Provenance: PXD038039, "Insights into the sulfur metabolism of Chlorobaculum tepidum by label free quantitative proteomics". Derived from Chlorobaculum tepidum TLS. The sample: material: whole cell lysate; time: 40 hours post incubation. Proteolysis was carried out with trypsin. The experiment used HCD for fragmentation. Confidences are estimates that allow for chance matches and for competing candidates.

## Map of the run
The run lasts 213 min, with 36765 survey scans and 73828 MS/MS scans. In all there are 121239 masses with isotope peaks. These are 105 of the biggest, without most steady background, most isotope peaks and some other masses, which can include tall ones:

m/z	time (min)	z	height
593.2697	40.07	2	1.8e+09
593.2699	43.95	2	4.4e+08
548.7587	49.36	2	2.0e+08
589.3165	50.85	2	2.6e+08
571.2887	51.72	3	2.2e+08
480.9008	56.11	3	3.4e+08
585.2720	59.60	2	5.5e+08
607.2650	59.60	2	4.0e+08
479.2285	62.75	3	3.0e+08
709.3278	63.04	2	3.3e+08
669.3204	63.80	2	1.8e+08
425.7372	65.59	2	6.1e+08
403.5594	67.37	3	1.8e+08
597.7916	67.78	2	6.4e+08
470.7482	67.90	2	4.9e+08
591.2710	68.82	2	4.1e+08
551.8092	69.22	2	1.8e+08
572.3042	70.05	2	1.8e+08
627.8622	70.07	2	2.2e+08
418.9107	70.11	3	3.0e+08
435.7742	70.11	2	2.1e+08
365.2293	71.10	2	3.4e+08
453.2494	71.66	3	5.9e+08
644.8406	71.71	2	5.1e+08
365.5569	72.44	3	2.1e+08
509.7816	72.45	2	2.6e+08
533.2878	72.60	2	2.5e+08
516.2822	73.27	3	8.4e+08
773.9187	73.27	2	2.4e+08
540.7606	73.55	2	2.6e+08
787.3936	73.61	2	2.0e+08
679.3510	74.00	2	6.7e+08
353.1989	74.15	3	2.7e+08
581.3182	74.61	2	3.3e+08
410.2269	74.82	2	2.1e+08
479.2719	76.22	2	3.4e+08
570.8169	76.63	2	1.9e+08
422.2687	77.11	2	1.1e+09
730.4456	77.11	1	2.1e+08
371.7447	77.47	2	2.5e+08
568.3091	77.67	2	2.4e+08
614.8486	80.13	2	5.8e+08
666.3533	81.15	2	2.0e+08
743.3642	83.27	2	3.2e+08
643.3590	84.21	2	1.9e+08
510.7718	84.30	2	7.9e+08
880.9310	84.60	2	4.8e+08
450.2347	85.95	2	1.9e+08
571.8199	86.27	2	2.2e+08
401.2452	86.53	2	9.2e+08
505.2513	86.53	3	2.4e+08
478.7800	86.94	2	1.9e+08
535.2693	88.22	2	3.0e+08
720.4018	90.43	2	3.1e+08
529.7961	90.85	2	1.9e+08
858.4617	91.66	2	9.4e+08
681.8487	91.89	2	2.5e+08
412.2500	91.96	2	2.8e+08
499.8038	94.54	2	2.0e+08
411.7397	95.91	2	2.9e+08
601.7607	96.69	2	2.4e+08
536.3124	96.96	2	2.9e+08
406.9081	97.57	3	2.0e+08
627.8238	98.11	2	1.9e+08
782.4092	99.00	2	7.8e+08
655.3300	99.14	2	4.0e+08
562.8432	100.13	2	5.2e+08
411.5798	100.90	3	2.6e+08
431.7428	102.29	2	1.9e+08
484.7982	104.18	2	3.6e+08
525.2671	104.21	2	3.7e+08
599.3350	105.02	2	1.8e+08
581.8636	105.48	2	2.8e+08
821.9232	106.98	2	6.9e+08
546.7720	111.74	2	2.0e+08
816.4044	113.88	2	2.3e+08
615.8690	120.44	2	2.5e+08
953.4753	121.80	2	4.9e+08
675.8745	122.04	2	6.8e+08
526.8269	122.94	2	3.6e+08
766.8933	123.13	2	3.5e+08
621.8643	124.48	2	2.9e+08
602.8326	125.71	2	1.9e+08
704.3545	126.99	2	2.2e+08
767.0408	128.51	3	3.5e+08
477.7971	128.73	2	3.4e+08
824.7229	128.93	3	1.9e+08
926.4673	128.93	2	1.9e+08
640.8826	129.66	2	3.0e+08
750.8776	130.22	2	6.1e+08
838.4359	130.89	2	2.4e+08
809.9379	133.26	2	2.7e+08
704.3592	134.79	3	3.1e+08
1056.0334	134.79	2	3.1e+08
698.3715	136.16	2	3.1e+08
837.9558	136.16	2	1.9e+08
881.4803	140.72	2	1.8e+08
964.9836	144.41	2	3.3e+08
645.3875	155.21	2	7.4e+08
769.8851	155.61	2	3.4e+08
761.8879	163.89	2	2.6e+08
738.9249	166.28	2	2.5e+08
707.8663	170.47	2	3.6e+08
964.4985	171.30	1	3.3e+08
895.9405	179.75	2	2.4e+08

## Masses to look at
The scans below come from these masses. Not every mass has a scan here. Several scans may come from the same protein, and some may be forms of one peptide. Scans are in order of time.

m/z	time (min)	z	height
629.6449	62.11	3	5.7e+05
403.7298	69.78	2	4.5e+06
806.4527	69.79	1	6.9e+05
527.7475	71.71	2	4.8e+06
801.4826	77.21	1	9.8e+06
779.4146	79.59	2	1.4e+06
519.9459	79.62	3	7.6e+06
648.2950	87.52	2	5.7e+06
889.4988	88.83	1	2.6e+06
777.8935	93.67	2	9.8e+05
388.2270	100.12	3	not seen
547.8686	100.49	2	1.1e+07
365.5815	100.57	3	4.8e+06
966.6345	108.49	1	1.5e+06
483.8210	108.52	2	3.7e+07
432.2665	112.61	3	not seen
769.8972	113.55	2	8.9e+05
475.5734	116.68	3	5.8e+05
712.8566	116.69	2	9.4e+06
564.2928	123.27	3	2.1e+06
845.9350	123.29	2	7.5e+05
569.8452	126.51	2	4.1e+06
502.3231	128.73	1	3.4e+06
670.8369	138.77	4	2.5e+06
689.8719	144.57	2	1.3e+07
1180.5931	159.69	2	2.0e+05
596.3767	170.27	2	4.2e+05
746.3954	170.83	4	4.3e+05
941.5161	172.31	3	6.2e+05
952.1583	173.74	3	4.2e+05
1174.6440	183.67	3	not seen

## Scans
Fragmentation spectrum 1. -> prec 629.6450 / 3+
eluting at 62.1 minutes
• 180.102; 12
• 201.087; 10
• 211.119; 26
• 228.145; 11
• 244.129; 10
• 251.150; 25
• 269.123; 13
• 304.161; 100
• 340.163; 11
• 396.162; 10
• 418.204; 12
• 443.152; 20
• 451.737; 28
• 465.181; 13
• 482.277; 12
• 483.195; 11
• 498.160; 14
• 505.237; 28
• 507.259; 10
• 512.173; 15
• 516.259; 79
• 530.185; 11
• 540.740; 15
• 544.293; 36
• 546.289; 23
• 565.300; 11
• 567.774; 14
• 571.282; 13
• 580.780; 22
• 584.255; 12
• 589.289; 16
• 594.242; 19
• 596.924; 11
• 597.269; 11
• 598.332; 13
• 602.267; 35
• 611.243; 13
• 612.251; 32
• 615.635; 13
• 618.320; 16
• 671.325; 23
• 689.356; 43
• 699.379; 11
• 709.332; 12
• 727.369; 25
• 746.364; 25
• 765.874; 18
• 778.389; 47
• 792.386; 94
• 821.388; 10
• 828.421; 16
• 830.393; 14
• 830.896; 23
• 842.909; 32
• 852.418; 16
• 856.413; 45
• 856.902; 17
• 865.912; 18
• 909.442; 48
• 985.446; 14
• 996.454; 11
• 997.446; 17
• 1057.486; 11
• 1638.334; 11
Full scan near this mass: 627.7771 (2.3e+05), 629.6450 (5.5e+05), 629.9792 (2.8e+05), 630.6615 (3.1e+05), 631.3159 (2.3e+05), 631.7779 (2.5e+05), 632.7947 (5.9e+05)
Peak labels:
304.161	y2 +ER
546.289	y4 +LE
746.364	y6 +AE
451.737	y7++ +R
516.259	y8++ +E
580.780	y9++ +E
709.332	y11++ +QE
765.874	y12++ +I
830.393	y13++ +E
228.145	b2 +AR
598.332	b5 +EIQ
727.369	b6 +E
856.413	b7 +E
985.446	b8 +E
571.282	b9++ +R
671.325	b11++ +AE
792.386	b13++ +LE
856.902	b14++ +E
507.259	y8-H2O++
821.388	y13-H2O++
211.119	b2-NH3
340.163	b3-NH3
699.379	a6
828.421	a7
201.087	internal-AE
830.896	y13++ isotope
Call: AREIQEEERAELEER
Confidence: 0.99
Alternatives: n/a
From: DNA-directed RNA polymerase subunit omega (CT0248, Q8KFS4)

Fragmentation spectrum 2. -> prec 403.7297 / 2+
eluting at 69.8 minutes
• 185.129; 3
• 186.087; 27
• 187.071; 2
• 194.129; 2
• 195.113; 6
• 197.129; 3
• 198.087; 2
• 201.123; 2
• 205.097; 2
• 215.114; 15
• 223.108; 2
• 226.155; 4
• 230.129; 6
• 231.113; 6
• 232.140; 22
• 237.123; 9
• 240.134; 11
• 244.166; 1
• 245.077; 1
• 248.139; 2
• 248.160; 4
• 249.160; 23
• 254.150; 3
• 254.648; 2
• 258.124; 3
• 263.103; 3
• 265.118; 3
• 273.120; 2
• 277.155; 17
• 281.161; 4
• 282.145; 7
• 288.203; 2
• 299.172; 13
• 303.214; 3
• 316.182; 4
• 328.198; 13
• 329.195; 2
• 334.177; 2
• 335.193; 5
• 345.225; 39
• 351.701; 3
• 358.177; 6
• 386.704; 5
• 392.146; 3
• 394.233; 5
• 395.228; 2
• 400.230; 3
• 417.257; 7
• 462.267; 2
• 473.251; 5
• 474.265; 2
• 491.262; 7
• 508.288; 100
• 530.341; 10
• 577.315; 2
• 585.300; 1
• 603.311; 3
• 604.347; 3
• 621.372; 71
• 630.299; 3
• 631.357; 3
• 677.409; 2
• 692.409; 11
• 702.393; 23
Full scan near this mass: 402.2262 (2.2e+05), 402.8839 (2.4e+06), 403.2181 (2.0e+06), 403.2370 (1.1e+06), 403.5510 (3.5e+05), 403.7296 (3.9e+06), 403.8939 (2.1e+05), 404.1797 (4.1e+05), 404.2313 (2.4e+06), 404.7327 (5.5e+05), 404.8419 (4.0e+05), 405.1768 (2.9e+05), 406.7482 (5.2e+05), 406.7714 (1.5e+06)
Peak labels:
232.140	y2 +GR
345.225	y3 +L
508.288	y4 +Y
254.648	y4++
621.372	y5 +L
692.409	y6 +A
186.087	b2 +NA
299.172	b3 +L
215.114	y2-NH3
328.198	y3-NH3
491.262	y4-NH3
604.347	y5-NH3
281.161	b3-H2O
282.145	b3-NH3
185.129	internal-AL
249.160	internal-LY-CO
277.155	internal-LY
334.177	internal-YLG
Call: NALYLGR
Confidence: 0.99
Alternatives: n/a
From: Glutamine--fructose-6-phosphate aminotransferase [isomerizing] (glmS, Q8KG38)

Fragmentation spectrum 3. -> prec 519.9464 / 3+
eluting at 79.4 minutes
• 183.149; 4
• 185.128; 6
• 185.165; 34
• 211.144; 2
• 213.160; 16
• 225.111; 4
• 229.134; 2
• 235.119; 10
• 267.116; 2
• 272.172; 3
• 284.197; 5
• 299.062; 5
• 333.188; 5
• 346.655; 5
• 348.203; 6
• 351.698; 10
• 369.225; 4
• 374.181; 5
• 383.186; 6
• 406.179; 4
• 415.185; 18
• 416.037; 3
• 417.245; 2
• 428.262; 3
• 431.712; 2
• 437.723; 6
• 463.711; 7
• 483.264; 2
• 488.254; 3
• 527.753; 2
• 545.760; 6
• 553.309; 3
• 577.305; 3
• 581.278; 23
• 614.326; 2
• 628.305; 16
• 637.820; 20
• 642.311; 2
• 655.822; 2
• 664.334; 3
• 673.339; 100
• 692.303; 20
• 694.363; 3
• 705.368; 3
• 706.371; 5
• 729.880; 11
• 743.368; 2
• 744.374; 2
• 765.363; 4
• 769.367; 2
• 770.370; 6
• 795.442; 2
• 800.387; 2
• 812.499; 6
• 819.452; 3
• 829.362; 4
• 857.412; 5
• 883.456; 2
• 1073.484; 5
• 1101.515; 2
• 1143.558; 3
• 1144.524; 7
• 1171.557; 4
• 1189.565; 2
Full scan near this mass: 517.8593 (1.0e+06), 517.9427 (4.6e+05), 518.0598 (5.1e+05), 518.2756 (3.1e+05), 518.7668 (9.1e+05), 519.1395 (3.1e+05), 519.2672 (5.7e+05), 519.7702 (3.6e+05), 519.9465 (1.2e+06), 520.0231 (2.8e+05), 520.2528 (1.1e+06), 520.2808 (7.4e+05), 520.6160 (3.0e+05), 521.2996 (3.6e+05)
Peak labels:
417.245	y3 +IER
351.698	y5++ +RE
437.723	y7++ +GD
545.760	y9++ +SE
581.278	y10++ +A
637.820	y11++ +I
673.339	y12++ +A
729.880	y13++ +I
213.160	b2 +VI
284.197	b3 +A
800.387	y6-NH3
857.412	y7-NH3
1073.484	y9-NH3
1144.524	y10-NH3
664.334	y12-H2O++
185.165	a2
185.128	internal-IA
Call: VIAIASEGDREIER
Confidence: 0.99
Alternatives: n/a
From: Glutamine--fructose-6-phosphate aminotransferase [isomerizing] (glmS, Q8KG38)

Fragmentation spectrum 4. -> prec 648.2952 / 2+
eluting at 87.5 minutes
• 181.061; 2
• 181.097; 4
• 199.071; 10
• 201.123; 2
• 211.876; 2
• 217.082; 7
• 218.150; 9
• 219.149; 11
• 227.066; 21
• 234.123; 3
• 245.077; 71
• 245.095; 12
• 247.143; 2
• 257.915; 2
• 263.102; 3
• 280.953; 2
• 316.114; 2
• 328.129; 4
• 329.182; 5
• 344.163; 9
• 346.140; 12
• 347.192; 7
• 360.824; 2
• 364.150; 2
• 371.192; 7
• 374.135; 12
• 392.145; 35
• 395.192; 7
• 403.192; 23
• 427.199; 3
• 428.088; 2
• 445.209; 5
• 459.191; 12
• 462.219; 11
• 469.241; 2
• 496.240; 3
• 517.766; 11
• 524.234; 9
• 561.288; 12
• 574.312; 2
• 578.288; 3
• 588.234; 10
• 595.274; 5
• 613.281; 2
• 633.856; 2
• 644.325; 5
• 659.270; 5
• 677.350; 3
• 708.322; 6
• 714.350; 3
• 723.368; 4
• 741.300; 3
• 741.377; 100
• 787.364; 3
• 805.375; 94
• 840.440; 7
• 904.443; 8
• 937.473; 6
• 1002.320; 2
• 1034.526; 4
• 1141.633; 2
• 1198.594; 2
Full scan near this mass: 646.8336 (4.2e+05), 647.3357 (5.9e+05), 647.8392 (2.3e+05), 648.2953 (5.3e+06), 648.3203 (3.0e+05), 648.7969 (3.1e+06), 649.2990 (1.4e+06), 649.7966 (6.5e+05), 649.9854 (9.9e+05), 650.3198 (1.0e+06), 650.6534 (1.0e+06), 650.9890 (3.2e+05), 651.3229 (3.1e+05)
Peak labels:
218.150	y2 +AK
347.192	y3 +E
462.219	y4 +D
561.288	y5 +V
708.322	y6 +M[Oxidation]
805.375	y7 +P
403.192	y7++
904.443	y8 +V
245.077	b2 +ED
392.145	b3 +F
201.123	y2-NH3
329.182	y3-H2O
644.325	y6-CH4SO
741.377	y7-CH4SO
787.364	y7-H2O
371.192	y7-CH4SO++
840.440	y8-CH4SO
227.066	b2-H2O
374.135	b3-H2O
217.082	a2
364.150	a3
219.149	internal-FV-CO
245.095	internal-PM[Oxidation]
247.143	internal-FV
263.102	internal-DF
316.114	internal-DEA
344.163	internal-VPM[Oxidation]
459.191	internal-PM[Oxidation]VD
588.234	internal-PM[Oxidation]VDE
659.270	internal-PM[Oxidation]VDEA
Call: EDFVPM[Oxidation]VDEAK
Confidence: 0.99
Alternatives: n/a
From: Universal stress protein family (CT0797, Q8KE92)

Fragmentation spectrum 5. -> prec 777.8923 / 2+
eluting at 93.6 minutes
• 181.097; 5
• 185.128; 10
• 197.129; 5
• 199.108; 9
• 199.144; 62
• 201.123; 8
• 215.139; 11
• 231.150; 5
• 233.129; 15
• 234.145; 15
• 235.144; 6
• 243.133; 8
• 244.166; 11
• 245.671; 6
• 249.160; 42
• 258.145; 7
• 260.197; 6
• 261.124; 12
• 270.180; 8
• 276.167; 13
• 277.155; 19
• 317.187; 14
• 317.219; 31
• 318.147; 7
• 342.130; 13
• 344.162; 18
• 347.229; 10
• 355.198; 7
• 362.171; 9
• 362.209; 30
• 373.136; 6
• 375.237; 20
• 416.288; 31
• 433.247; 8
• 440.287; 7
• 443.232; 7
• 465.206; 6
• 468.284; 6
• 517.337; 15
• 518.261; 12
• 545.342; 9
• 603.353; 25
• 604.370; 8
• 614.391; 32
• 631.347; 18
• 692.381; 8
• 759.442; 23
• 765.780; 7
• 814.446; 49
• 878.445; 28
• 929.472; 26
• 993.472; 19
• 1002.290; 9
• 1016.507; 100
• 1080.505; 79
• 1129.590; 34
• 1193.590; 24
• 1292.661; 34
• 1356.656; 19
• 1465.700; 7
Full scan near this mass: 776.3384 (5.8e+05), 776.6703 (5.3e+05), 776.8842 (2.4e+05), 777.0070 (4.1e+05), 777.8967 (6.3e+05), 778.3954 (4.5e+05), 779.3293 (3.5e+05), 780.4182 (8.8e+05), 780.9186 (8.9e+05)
Peak labels:
276.167	y2 +TR
375.237	y3 +V
545.342	y5 +AV
692.381	y6 +M[Oxidation]
878.445	y8 +GE
993.472	y9 +D
1080.505	y10 +S
1193.590	y11 +L
1356.656	y12 +Y
199.144	b2 +VV
362.209	b3 +Y
814.446	y8-CH4SO
929.472	y9-CH4SO
1016.507	y10-CH4SO
1129.590	y11-CH4SO
1292.661	y12-CH4SO
270.180	internal-AVV
318.147	internal-M[Oxidation]AV
Call: VVYLSDGEM[Oxidation]AVVTR
Confidence: 0.99
Alternatives: n/a
From: Glutamine--fructose-6-phosphate aminotransferase [isomerizing] (glmS, Q8KG38)

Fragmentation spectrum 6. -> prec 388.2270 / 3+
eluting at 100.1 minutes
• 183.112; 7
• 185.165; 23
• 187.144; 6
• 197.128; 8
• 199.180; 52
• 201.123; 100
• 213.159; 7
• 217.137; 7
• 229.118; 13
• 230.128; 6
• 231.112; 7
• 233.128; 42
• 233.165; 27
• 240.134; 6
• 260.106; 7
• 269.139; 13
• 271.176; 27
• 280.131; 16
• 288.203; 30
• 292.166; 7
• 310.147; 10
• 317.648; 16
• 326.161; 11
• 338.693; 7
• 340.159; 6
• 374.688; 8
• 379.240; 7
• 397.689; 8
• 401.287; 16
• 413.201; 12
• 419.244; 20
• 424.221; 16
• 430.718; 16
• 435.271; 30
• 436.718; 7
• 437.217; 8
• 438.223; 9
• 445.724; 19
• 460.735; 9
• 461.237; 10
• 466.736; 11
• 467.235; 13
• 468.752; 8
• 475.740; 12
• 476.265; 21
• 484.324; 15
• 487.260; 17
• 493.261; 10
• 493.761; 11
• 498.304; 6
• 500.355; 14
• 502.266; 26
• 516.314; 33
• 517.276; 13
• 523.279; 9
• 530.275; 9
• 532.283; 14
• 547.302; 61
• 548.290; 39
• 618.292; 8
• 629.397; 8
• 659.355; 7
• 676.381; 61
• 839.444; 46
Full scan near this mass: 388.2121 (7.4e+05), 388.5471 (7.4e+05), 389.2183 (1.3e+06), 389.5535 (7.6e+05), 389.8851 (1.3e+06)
Peak labels:
288.203	y2 +IR
419.244	y3 +M
548.290	y4 +E
676.381	y5 +K
338.693	y5++
839.444	y6 +Y
468.752	y7++ +P
271.176	y2-NH3
530.275	y4-H2O
659.355	y5-NH3
199.180	a2
502.266	internal-KEMI
Call: LLPYKEMIR
Confidence: 0.99
Alternatives: n/a
From: DNA-directed RNA polymerase subunit omega (CT0248, Q8KFS4)

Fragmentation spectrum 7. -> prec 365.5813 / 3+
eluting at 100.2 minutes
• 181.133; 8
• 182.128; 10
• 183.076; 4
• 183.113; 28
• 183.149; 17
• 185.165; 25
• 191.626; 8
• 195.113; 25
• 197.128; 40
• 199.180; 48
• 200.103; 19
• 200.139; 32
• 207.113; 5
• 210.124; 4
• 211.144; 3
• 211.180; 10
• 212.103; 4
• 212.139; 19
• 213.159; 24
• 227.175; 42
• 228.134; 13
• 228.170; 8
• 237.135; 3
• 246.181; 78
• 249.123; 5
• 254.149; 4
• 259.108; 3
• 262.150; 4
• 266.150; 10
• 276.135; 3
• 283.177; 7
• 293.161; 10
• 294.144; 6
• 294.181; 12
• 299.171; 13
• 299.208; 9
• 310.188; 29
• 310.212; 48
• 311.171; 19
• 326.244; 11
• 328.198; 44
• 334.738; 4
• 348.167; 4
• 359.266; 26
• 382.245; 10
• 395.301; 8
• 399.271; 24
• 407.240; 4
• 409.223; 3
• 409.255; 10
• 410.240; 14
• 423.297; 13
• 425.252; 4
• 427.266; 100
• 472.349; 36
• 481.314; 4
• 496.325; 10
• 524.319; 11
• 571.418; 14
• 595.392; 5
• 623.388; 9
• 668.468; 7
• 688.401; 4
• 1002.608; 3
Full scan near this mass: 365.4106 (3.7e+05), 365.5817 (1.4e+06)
Peak labels:
246.181	y2 +VK
359.266	y3 +I
472.349	y4 +L
571.418	y5 +V
668.468	y6 +P
334.738	y6++
200.139	b2 +KA
328.198	b3 +Q
427.266	b4 +V
524.319	b5 +P
623.388	b6 +V
228.170	y2-H2O
182.128	b2-H2O
183.113	b2-NH3
310.188	b3-H2O
311.171	b3-NH3
409.255	b4-H2O
410.240	b4-NH3
254.149	b5-NH3++
399.271	a4
496.325	a5
595.392	a6
185.165	internal-VL-CO
197.128	internal-VP
199.180	internal-LI-CO
200.103	internal-AQ
213.159	internal-VL
227.175	internal-LI
228.134	internal-QV
299.171	internal-AQV
310.212	internal-PVL
326.244	internal-VLI
423.297	internal-PVLI
Call: KAQVPVLIVK
Confidence: 0.99
Alternatives: n/a
From: Universal stress protein family (CT0797, Q8KE92)

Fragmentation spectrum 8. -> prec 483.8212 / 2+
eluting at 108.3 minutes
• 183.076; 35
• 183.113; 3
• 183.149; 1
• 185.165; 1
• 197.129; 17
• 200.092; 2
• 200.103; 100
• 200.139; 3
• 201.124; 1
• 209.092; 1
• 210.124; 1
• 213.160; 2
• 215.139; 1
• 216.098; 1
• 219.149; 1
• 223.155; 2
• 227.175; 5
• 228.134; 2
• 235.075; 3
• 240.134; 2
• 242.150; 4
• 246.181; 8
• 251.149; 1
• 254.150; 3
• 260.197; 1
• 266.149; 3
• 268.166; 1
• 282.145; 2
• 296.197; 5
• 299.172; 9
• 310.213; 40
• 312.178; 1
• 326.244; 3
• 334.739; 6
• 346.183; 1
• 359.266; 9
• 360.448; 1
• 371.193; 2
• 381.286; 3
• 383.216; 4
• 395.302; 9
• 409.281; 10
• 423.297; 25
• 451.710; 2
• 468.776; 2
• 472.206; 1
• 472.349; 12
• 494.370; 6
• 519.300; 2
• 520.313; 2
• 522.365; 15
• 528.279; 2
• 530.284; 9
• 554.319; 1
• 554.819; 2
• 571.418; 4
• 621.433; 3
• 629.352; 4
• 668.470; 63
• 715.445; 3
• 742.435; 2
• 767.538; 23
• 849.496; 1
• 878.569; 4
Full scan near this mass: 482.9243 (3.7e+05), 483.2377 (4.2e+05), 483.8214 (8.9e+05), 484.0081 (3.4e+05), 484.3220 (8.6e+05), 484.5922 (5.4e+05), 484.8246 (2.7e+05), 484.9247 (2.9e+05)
Compared with scan 7, this peptide measures about 128.09 Da lighter. The peaks in common include that scan's y2, y3, y4, y5, y6 and y6++. Shifted by that mass: scan 7's b3 to 200.103 (b2 here), b4 to 299.172 (b3 here).
Peak labels:
246.181	y2 +VK
359.266	y3 +I
472.349	y4 +L
571.418	y5 +V
668.470	y6 +P
334.739	y6++
767.538	y7 +V
200.103	b2 +AQ
299.172	b3 +V
878.569	y8-NH3
183.076	b2-NH3
282.145	b3-NH3
185.165	internal-VL-CO
197.129	internal-VP
200.139	internal-QV-CO
213.160	internal-VL
227.175	internal-LI
228.134	internal-QV
296.197	internal-VPV
310.213	internal-PVL
326.244	internal-VLI
409.281	internal-VPVL
423.297	internal-PVLI
522.365	internal-PVLIV
Call: AQVPVLIVK
Confidence: 0.99
Alternatives: n/a
From: Universal stress protein family (CT0797, Q8KE92)
Likely co-fragmented peptide: SM[Oxidation]INDELVFAHR [z=3] - b2 235.075, y2 312.178, y3 383.216, y4 530.284, y5 629.352, y6 742.435

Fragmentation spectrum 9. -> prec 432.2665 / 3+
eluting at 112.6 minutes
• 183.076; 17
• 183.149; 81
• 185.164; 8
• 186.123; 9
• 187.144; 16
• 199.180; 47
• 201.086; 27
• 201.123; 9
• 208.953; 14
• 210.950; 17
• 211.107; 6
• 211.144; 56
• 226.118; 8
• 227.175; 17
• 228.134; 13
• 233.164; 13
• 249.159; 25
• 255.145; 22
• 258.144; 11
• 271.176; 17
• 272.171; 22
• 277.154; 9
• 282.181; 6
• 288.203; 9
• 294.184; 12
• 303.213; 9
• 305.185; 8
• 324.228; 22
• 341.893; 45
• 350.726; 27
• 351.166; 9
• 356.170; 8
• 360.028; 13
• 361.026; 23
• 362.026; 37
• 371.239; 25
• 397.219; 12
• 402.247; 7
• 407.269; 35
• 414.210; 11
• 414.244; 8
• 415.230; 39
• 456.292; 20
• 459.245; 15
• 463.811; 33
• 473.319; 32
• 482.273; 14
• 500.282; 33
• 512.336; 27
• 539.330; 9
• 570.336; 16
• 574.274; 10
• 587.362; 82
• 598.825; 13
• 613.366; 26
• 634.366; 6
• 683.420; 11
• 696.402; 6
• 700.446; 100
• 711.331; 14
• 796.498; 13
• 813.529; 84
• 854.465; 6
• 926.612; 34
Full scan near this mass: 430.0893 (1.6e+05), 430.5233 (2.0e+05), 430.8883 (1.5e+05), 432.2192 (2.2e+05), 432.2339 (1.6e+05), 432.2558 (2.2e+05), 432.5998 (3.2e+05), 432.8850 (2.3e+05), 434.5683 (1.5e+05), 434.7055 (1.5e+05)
Peak labels:
303.213	y2 +KR
473.319	y4 +GL
587.362	y5 +N
294.184	y5++
700.446	y6 +L
350.726	y6++
813.529	y7 +L
407.269	y7++
926.612	y8 +L
463.811	y8++
512.336	y9++ +P
341.893	y9+++
201.086	b2 +EA
456.292	y4-NH3
570.336	y5-NH3
683.420	y6-NH3
796.498	y7-NH3
183.076	b2-H2O
351.166	b4-H2O
183.149	internal-PL-CO
199.180	internal-LL-CO
211.144	internal-PL
227.175	internal-LL
228.134	internal-LN
282.181	internal-APL
324.228	internal-PLL
Call: EAAPLLLNGLKR
Confidence: 0.99
Alternatives: n/a
From: Glutamine--fructose-6-phosphate aminotransferase [isomerizing] (glmS, Q8KG38)

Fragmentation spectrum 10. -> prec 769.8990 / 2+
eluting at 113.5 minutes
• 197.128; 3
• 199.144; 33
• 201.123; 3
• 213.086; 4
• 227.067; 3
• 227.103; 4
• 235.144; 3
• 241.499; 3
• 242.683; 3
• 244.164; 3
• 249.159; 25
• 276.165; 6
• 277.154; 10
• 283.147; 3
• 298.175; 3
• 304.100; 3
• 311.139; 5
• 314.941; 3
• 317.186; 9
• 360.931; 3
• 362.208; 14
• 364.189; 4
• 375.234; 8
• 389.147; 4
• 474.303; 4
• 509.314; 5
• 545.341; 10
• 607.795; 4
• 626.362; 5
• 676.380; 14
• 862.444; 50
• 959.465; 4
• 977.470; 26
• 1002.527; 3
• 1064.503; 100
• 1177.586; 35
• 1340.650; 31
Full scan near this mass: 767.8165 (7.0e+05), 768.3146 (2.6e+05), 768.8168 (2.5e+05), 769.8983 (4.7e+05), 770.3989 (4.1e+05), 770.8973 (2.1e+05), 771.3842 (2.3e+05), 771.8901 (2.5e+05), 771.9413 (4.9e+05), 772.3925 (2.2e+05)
Against scan 5, the neutral mass is about 15.99 Da lighter. The peaks in common include that scan's b2, b3, y2, y3 and y5. Shifted by that mass: that scan's y6 to 676.380, y8 to 862.444, y9 to 977.470, y10 to 1064.503, y11 to 1177.586.
Peak labels:
276.165	y2 +TR
375.234	y3 +V
474.303	y4 +V
545.341	y5 +A
676.380	y6 +M
862.444	y8 +GE
977.470	y9 +D
1064.503	y10 +S
1177.586	y11 +L
1340.650	y12 +Y
199.144	b2 +VV
362.208	b3 +Y
959.465	y9-H2O
201.123	internal-LS
249.159	internal-YL-CO
277.154	internal-YL
364.189	internal-YLS
389.147	internal-GEMA
Call: VVYLSDGEMAVVTR
Confidence: 0.99
Alternatives: n/a
From: Glutamine--fructose-6-phosphate aminotransferase [isomerizing] (glmS, Q8KG38)

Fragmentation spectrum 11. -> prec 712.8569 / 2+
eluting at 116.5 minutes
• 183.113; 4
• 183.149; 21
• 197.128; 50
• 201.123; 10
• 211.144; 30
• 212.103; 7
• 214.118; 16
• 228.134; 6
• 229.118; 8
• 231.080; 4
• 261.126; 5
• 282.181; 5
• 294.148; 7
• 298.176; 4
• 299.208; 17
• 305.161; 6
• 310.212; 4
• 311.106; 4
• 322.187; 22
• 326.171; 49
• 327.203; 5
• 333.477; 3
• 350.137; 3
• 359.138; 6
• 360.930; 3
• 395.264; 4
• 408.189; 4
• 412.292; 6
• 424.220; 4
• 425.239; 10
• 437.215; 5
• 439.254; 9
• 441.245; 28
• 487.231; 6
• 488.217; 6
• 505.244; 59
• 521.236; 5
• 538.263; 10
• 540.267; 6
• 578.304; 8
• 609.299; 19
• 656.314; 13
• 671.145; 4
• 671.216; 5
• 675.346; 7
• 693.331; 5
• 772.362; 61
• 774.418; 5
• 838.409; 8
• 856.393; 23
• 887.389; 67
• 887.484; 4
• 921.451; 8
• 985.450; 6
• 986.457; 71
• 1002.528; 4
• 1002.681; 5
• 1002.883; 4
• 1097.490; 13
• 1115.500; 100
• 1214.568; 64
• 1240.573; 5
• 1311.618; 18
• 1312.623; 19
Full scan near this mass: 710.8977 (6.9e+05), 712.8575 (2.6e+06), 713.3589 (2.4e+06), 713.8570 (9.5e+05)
Peak labels:
322.187	y2 +FR
538.263	y4 +SE
609.299	y5 +A
772.362	y6 +Y
887.389	y7 +D
986.457	y8 +V
1115.500	y9 +E
1214.568	y10 +V
1311.618	y11 +P
656.314	y11++
211.144	b2 +IP
310.212	b3 +V
439.254	b4 +E
305.161	y2-NH3
521.236	y4-NH3
1097.490	y9-H2O
183.149	a2
197.128	internal-PV
201.123	internal-VE-CO
229.118	internal-VE
326.171	internal-PVE
350.137	internal-DYA
425.239	internal-PVEV
540.267	internal-PVEVD
1312.623	y11 isotope
Call: IPVEVDYASEFR
Confidence: 0.99
Alternatives: n/a
From: Glutamine--fructose-6-phosphate aminotransferase [isomerizing] (glmS, Q8KG38)
Likely co-fragmented peptide: VGGLLM[Oxidation]YGIPNM[Oxidation]K [z=2] - b3 214.118, y2 294.148, b4 327.203, y3 408.189, y4 505.244, y6 675.346, y7 838.409, y8 985.450

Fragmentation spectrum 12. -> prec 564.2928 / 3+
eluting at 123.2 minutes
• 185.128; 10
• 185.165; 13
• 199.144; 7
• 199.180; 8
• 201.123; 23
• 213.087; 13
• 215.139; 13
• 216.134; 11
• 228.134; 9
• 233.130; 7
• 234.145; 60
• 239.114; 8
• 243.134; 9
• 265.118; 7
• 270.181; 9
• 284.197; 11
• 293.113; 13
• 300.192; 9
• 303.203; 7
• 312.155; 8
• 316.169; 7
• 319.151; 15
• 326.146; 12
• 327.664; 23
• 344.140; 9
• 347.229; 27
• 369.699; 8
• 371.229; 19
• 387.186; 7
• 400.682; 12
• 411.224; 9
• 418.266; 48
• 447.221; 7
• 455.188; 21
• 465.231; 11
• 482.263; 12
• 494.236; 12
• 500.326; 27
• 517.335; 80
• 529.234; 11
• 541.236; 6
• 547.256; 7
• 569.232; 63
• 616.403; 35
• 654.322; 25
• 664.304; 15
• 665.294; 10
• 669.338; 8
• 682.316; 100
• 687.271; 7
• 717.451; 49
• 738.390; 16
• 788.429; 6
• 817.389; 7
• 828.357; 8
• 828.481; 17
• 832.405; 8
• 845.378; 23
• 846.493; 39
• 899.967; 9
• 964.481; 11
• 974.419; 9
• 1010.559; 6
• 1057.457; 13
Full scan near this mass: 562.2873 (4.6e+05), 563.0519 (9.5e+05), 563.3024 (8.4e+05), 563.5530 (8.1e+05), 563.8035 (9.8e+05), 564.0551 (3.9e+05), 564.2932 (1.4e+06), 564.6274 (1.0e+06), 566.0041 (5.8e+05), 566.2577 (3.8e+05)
Peak labels:
234.145	y2 +SK
347.229	y3 +I
418.266	y4 +A
517.335	y5 +V
616.403	y6 +V
717.451	y7 +T
846.493	y8 +E
326.146	b3 +STH
455.188	b4 +E
569.232	b5 +N
682.316	b6 +L
845.378	b7 +Y
974.419	b8 +E
216.134	y2-H2O
201.123	y4-NH3++
300.192	y6-NH3++
828.481	y8-H2O
664.304	b6-H2O
665.294	b6-NH3
828.357	b7-NH3
1057.457	b9-H2O
529.234	b9-H2O++
541.236	a5
654.322	a6
817.389	a7
185.128	internal-AI
199.144	internal-VV
228.134	internal-NL
239.114	internal-TH
265.118	internal-YE-CO
270.181	internal-VVA
284.197	internal-VAI
293.113	internal-YE
371.229	internal-TVVA
494.236	internal-HENL
Call: STHENLYETVVAISK
Confidence: 0.99
Alternatives: n/a
From: DNA-directed RNA polymerase subunit omega (CT0248, Q8KFS4)

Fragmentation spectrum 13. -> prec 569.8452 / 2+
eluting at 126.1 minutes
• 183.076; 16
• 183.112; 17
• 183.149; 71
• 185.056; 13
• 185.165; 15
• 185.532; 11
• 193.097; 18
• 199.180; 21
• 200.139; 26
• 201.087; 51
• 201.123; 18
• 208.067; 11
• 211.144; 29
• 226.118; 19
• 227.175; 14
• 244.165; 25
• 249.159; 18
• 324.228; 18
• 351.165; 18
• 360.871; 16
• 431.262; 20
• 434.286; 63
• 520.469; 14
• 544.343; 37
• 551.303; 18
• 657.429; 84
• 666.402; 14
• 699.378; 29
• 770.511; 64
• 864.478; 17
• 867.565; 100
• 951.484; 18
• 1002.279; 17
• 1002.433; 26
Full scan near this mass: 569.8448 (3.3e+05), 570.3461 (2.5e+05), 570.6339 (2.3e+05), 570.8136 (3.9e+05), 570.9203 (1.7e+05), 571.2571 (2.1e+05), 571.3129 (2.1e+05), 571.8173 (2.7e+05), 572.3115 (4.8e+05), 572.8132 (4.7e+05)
Against scan 9, the neutral mass is about 156.10 Da lighter. Recurring here: that scan's b2. Shifted by that mass, divided by the ion's charge: that scan's y5 to 431.262 (y4 here), y6 to 544.343 (y5 here), y7 to 657.429 (y6 here), y8 to 770.511 (y7 here), y9++ to 434.286 (y8++ here).
Peak labels:
431.262	y4
544.343	y5 +L
657.429	y6 +L
770.511	y7 +L
867.565	y8 +P
434.286	y8++
201.087	b2 +EA
183.076	b2-H2O
351.165	b4-H2O
183.149	internal-PL-CO
199.180	internal-LL-CO
211.144	internal-PL
227.175	internal-LL
324.228	internal-PLL
Call: EAAPLLLNGLK
Confidence: 0.99
Alternatives: n/a
From: Glutamine--fructose-6-phosphate aminotransferase [isomerizing] (glmS, Q8KG38)

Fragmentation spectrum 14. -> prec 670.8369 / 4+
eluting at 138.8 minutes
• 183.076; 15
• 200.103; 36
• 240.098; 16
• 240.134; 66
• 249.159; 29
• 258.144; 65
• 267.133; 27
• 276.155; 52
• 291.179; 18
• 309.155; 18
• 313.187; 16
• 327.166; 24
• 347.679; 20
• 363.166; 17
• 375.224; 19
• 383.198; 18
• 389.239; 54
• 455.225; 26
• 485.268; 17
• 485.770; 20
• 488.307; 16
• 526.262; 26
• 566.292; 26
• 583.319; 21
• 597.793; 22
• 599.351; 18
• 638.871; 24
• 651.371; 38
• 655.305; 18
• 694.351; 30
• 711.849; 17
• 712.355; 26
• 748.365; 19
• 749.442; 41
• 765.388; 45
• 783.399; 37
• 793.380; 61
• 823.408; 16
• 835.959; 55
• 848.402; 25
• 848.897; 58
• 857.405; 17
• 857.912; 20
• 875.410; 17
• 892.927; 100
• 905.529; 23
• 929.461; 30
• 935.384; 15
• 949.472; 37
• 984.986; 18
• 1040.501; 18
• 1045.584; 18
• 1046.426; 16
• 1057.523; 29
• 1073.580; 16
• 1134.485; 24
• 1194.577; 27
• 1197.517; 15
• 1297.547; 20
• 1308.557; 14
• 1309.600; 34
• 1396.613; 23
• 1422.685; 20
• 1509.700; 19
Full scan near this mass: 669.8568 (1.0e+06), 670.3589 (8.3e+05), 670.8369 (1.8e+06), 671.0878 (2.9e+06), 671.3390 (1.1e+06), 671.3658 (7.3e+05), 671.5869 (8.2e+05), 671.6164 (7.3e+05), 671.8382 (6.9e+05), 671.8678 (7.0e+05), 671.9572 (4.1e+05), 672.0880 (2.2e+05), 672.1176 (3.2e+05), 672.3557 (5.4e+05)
Peak labels:
276.155	y2 +EK
389.239	y3 +L
488.307	y4 +V
651.371	y5 +Y
929.461	y7 +YD
1057.523	y8 +Q
1194.577	y9 +H
597.793	y9++
1309.600	y10 +D
655.305	y10++
1422.685	y11 +L
711.849	y11++
793.380	y12++ +Y
857.405	y13++ +Q
892.927	y14++ +A
949.472	y15++ +L
984.986	y16++ +A
258.144	b2 +EK
712.355	b6
783.399	b7 +A
1040.501	y8-NH3
848.402	y13-H2O++
848.897	y13-NH3++
240.134	b2-H2O
566.292	b5-H2O
694.351	b6-H2O
347.679	b6-H2O++
765.388	b7-H2O
383.198	b7-H2O++
200.103	internal-QA
309.155	internal-PTQ-H2O
313.187	internal-QAL
327.166	internal-PTQ
363.166	internal-AQY
455.225	internal-PTQQ
526.262	internal-PTQQA
857.912	y13++ isotope
Call: EKPTQQALAQYLDHQYDYVLEK
Confidence: 0.99
Alternatives: n/a
From: DNA-directed RNA polymerase subunit omega (CT0248, Q8KFS4)

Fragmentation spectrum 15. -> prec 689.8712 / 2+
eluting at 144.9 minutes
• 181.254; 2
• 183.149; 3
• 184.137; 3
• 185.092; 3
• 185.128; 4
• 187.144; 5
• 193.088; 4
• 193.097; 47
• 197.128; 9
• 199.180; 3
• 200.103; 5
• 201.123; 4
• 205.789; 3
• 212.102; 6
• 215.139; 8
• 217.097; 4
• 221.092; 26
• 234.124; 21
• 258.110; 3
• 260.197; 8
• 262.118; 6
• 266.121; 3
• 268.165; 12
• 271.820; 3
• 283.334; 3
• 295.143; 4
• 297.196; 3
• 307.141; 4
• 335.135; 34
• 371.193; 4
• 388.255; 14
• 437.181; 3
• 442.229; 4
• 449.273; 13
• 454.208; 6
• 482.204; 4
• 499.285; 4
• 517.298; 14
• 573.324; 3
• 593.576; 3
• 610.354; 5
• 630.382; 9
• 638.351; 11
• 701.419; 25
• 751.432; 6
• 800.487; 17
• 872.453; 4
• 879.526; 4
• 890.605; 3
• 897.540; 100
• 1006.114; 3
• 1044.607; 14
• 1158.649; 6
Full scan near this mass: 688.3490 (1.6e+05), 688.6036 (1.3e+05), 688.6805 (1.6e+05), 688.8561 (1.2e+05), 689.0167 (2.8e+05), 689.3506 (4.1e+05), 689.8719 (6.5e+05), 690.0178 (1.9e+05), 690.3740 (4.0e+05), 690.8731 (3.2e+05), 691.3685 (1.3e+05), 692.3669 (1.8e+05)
Peak labels:
260.197	y2 +LK
388.255	y4 +GA
517.298	y5 +E
630.382	y6 +L
701.419	y7 +A
800.487	y8 +V
897.540	y9 +P
449.273	y9++
1044.607	y10 +F
1158.649	y11 +N
221.092	b2 +GY
335.135	b3 +N
482.204	b4 +F
499.285	y5-H2O
879.526	y9-H2O
193.097	a2
307.141	a3
454.208	a4
185.128	internal-AL
197.128	internal-PV
234.124	internal-NF-CO
258.110	internal-EGA
262.118	internal-NF
268.165	internal-PVA
371.193	internal-ALEG
Call: GYNFPVALEGALK
Confidence: 0.99
Alternatives: n/a
From: Glutamine--fructose-6-phosphate aminotransferase [isomerizing] (glmS, Q8KG38)

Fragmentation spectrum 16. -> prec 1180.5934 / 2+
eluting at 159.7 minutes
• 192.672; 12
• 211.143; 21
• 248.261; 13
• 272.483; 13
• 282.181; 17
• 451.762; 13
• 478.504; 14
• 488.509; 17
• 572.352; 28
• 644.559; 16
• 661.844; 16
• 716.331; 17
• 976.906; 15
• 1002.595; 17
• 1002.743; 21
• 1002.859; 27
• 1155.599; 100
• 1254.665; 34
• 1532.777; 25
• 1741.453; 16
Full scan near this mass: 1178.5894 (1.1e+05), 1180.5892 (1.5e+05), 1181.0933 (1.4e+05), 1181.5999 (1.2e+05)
Peak labels:
572.352	y6
1155.599	y11
1254.665	y12 +V
211.143	b2 +PI
282.181	b3 +A
716.331	b7
Call: PIAADM[Oxidation]TLNYVPLEEDLAAAAR
Confidence: 0.90
Alternatives: n/a
From: Universal stress protein family (CT0797, Q8KE92)

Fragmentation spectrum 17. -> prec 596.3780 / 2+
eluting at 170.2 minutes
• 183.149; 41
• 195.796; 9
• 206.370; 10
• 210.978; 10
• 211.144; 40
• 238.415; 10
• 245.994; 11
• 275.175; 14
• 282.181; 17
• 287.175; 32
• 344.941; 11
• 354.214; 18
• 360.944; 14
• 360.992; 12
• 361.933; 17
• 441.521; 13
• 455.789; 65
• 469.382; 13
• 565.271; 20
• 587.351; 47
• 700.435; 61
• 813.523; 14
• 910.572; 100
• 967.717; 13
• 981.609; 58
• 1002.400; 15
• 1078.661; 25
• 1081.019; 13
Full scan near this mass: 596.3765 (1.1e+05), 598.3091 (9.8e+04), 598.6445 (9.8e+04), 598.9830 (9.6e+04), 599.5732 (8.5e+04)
Peak labels:
587.351	y5
700.435	y6 +L
813.523	y7 +I
910.572	y8 +P
455.789	y8++
981.609	y9 +A
1078.661	y10 +P
211.144	b2 +IP
282.181	b3 +A
183.149	a2
Call: IPAPILGLLER
Confidence: 0.99
Alternatives: n/a
From: Polysulfide reductase, subunit C, putative (CT0494, Q8KF38)

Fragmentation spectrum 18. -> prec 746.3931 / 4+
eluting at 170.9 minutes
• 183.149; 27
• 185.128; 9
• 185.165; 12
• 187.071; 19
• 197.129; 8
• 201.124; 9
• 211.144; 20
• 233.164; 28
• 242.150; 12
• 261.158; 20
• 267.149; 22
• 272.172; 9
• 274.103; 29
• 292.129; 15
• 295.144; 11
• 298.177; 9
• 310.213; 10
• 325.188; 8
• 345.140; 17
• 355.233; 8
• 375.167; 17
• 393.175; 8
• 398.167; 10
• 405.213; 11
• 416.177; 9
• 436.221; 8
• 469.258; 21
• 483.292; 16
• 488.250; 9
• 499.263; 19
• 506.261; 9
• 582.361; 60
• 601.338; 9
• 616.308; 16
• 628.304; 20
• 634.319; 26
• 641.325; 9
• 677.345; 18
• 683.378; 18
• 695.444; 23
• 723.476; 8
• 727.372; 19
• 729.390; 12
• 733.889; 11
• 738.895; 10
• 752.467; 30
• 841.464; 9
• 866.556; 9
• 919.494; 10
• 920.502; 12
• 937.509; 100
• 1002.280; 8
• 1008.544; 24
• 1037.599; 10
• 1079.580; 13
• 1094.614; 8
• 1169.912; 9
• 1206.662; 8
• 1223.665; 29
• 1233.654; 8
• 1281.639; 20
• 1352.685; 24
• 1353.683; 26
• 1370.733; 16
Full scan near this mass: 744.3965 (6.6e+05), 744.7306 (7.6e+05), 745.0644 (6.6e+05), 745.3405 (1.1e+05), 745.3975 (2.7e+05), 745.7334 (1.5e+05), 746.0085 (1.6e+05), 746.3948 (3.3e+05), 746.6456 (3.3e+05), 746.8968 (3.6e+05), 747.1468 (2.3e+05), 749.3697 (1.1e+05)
Peak labels:
261.158	y2 +NK
499.263	y4 +HT
628.304	y5 +E
727.372	y6 +V
937.509	y8 +PI
469.258	y8++
1008.544	y9 +A
1079.580	y10 +A
1281.639	y12 +SD
641.325	y12++
1352.685	y13 +A
483.292	b5
242.150	b5++
582.361	b6 +V
695.444	b7 +I
752.467	b8 +G
1037.599	b11 +LGD
1094.614	b12 +G
1223.665	b13 +E
1370.733	b14 +F
919.494	y8-H2O
1233.654	b25-H2O++
183.149	internal-PL-CO
185.128	internal-IA
187.071	internal-GE
211.144	internal-PL
267.149	internal-FF-CO
274.103	internal-ASD
295.144	internal-FF
298.177	internal-SPL
310.213	internal-PLV
345.140	internal-ASDA
1353.683	y13 isotope
Call: KGSPLVIGLGDGEFFIASDAAPIVEHTNK
Confidence: 0.99
Alternatives: n/a
From: Glutamine--fructose-6-phosphate aminotransferase [isomerizing] (glmS, Q8KG38)

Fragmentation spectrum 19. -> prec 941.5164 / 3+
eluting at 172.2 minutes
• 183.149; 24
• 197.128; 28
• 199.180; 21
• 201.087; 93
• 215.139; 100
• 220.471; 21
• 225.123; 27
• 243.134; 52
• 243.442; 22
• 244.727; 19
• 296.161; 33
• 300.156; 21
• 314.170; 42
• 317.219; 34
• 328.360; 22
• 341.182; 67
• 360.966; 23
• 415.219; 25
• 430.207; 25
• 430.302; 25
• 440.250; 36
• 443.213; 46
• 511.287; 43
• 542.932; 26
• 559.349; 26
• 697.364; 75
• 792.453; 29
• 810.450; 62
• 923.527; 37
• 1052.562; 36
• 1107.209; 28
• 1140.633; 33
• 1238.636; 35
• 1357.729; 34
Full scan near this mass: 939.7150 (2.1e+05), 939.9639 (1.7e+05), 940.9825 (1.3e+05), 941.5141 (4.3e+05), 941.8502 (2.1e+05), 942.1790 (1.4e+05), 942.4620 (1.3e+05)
Peak labels:
317.219	y3 +AVK
430.302	y4 +I
559.349	y5 +E
1357.729	y12
792.453	y14++ +IL
1140.633	y20++
243.134	b2 +EL
314.170	b3 +A
443.213	b4 +E
1052.562	b10
1238.636	b11 +W
225.123	b2-H2O
296.161	b3-H2O
215.139	a2
415.219	a4
197.128	internal-VP
201.087	internal-AE
300.156	internal-AEV
341.182	internal-PDK
440.250	internal-VPDK
511.287	internal-PDKVA
697.364	internal-PDKVAW
Call: ELAEVPDKVAWILEQNDAIKEIAVK with an M+1 precursor
Confidence: 0.90
Alternatives: n/a
From: Glutamine--fructose-6-phosphate aminotransferase [isomerizing] (glmS, Q8KG38)

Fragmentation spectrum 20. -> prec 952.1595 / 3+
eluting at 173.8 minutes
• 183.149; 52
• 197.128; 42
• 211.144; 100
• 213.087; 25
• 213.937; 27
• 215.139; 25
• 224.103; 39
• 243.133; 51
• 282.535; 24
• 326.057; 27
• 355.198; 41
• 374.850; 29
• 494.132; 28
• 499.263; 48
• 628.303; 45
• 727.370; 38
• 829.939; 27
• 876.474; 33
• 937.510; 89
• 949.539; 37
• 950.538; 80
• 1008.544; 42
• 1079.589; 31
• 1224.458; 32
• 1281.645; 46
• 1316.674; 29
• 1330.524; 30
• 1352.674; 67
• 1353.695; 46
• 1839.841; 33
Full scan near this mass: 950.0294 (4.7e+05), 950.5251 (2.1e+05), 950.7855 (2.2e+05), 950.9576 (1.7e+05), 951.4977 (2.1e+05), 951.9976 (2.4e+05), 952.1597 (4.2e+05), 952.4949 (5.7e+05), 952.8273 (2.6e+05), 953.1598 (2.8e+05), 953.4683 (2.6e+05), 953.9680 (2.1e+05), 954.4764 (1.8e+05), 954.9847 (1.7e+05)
Compared with scan 18, this peptide measures about 128.09 Da lighter. Shared peaks include scan 18's y4, y5, y6, y8, y9, y10, y12 and y13. Shifted by that mass: scan 18's b5 to 355.198 (b4 here).
Peak labels:
499.263	y4
628.303	y5 +E
727.370	y6 +V
937.510	y8 +PI
1008.544	y9 +A
1079.589	y10 +A
1281.645	y12 +SD
1352.674	y13 +A
355.198	b4
224.103	b3-H2O
Call: GSPLVIGLGDGEFFIASDAAPIVEHTNK
Confidence: 0.90
Alternatives: n/a
From: Glutamine--fructose-6-phosphate aminotransferase [isomerizing] (glmS, Q8KG38)

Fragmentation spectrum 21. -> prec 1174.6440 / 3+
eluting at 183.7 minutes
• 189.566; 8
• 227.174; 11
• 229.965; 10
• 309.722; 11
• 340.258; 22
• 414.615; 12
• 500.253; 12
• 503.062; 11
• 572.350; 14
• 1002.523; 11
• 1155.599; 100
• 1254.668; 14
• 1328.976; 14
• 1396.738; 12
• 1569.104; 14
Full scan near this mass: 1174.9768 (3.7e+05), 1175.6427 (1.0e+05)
Peak labels:
572.350	y6
1155.599	y11
1254.668	y12 +V
227.174	b2 +LI
340.258	b3 +L
Call: LILLNVIEPRPIAADM[Oxidation]TLNYVPLEEDLAAAAR with an M+1 precursor
Confidence: 0.55
Alternatives: n/a
From: Universal stress protein family (CT0797, Q8KE92), if the peptide is right

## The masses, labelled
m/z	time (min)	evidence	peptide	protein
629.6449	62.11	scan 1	AREIQEEERAELEER	DNA-directed RNA polymerase subunit omega (Q8KFS4)
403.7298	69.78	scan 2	NALYLGR	glmS
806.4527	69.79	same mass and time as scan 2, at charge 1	NALYLGR	glmS
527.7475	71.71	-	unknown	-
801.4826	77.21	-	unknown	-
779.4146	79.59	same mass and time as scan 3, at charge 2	VIAIASEGDREIER	glmS
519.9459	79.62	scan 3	VIAIASEGDREIER	glmS
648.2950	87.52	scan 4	EDFVPM[Oxidation]VDEAK	Universal stress protein family (Q8KE92)
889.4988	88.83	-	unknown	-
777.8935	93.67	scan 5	VVYLSDGEM[Oxidation]AVVTR	glmS
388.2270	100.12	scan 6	LLPYKEMIR	DNA-directed RNA polymerase subunit omega (Q8KFS4)
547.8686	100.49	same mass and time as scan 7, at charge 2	KAQVPVLIVK	Universal stress protein family (Q8KE92)
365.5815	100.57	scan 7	KAQVPVLIVK	Universal stress protein family (Q8KE92)
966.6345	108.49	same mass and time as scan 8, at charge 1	AQVPVLIVK	Universal stress protein family (Q8KE92)
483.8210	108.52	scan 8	AQVPVLIVK	Universal stress protein family (Q8KE92)
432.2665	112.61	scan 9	EAAPLLLNGLKR	glmS
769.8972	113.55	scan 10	VVYLSDGEMAVVTR	glmS
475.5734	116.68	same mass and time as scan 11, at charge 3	IPVEVDYASEFR	glmS
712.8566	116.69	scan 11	IPVEVDYASEFR	glmS
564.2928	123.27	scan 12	STHENLYETVVAISK	DNA-directed RNA polymerase subunit omega (Q8KFS4)
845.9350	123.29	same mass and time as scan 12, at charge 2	STHENLYETVVAISK	DNA-directed RNA polymerase subunit omega (Q8KFS4)
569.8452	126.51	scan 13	EAAPLLLNGLK	glmS
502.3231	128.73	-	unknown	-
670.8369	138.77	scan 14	EKPTQQALAQYLDHQYDYVLEK	DNA-directed RNA polymerase subunit omega (Q8KFS4)
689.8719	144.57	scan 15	GYNFPVALEGALK	glmS
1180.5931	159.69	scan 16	PIAADM[Oxidation]TLNYVPLEEDLAAAAR	Universal stress protein family (Q8KE92)
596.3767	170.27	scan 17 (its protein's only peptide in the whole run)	IPAPILGLLER	Polysulfide reductase, subunit C, putative (Q8KF38) (rests on one peptide)
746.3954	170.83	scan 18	KGSPLVIGLGDGEFFIASDAAPIVEHTNK	glmS
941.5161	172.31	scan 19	ELAEVPDKVAWILEQNDAIKEIAVK with an M+1 precursor	glmS
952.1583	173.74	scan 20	GSPLVIGLGDGEFFIASDAAPIVEHTNK	glmS
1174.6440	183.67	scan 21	LILLNVIEPRPIAADM[Oxidation]TLNYVPLEEDLAAAAR with an M+1 precursor (uncertain)	Universal stress protein family (Q8KE92), if the peptide is right

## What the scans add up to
- Scans 1, 6, 12 and 14: 4 peptides of DNA-directed RNA polymerase subunit omega (CT0248, Q8KFS4). These scans cover residues 13-27, 29-52 and 78-99 of its 117 residues.
- Scans 2, 3, 5, 9, 10, 11, 13, 15, 18, 19 and 20: 10 peptides of Glutamine--fructose-6-phosphate aminotransferase [isomerizing] (glmS, Q8KG38). These scans cover residues 12-23, 180-222, 327-338, 442-466, 472-491 and 549-562 of its 614 residues.
- Scans 4, 7, 8 and 16: 4 peptides of Universal stress protein family (CT0797, Q8KE92). These scans cover residues 45-77 and 133-142 of its 152 residues. Scan 21 may belong here too.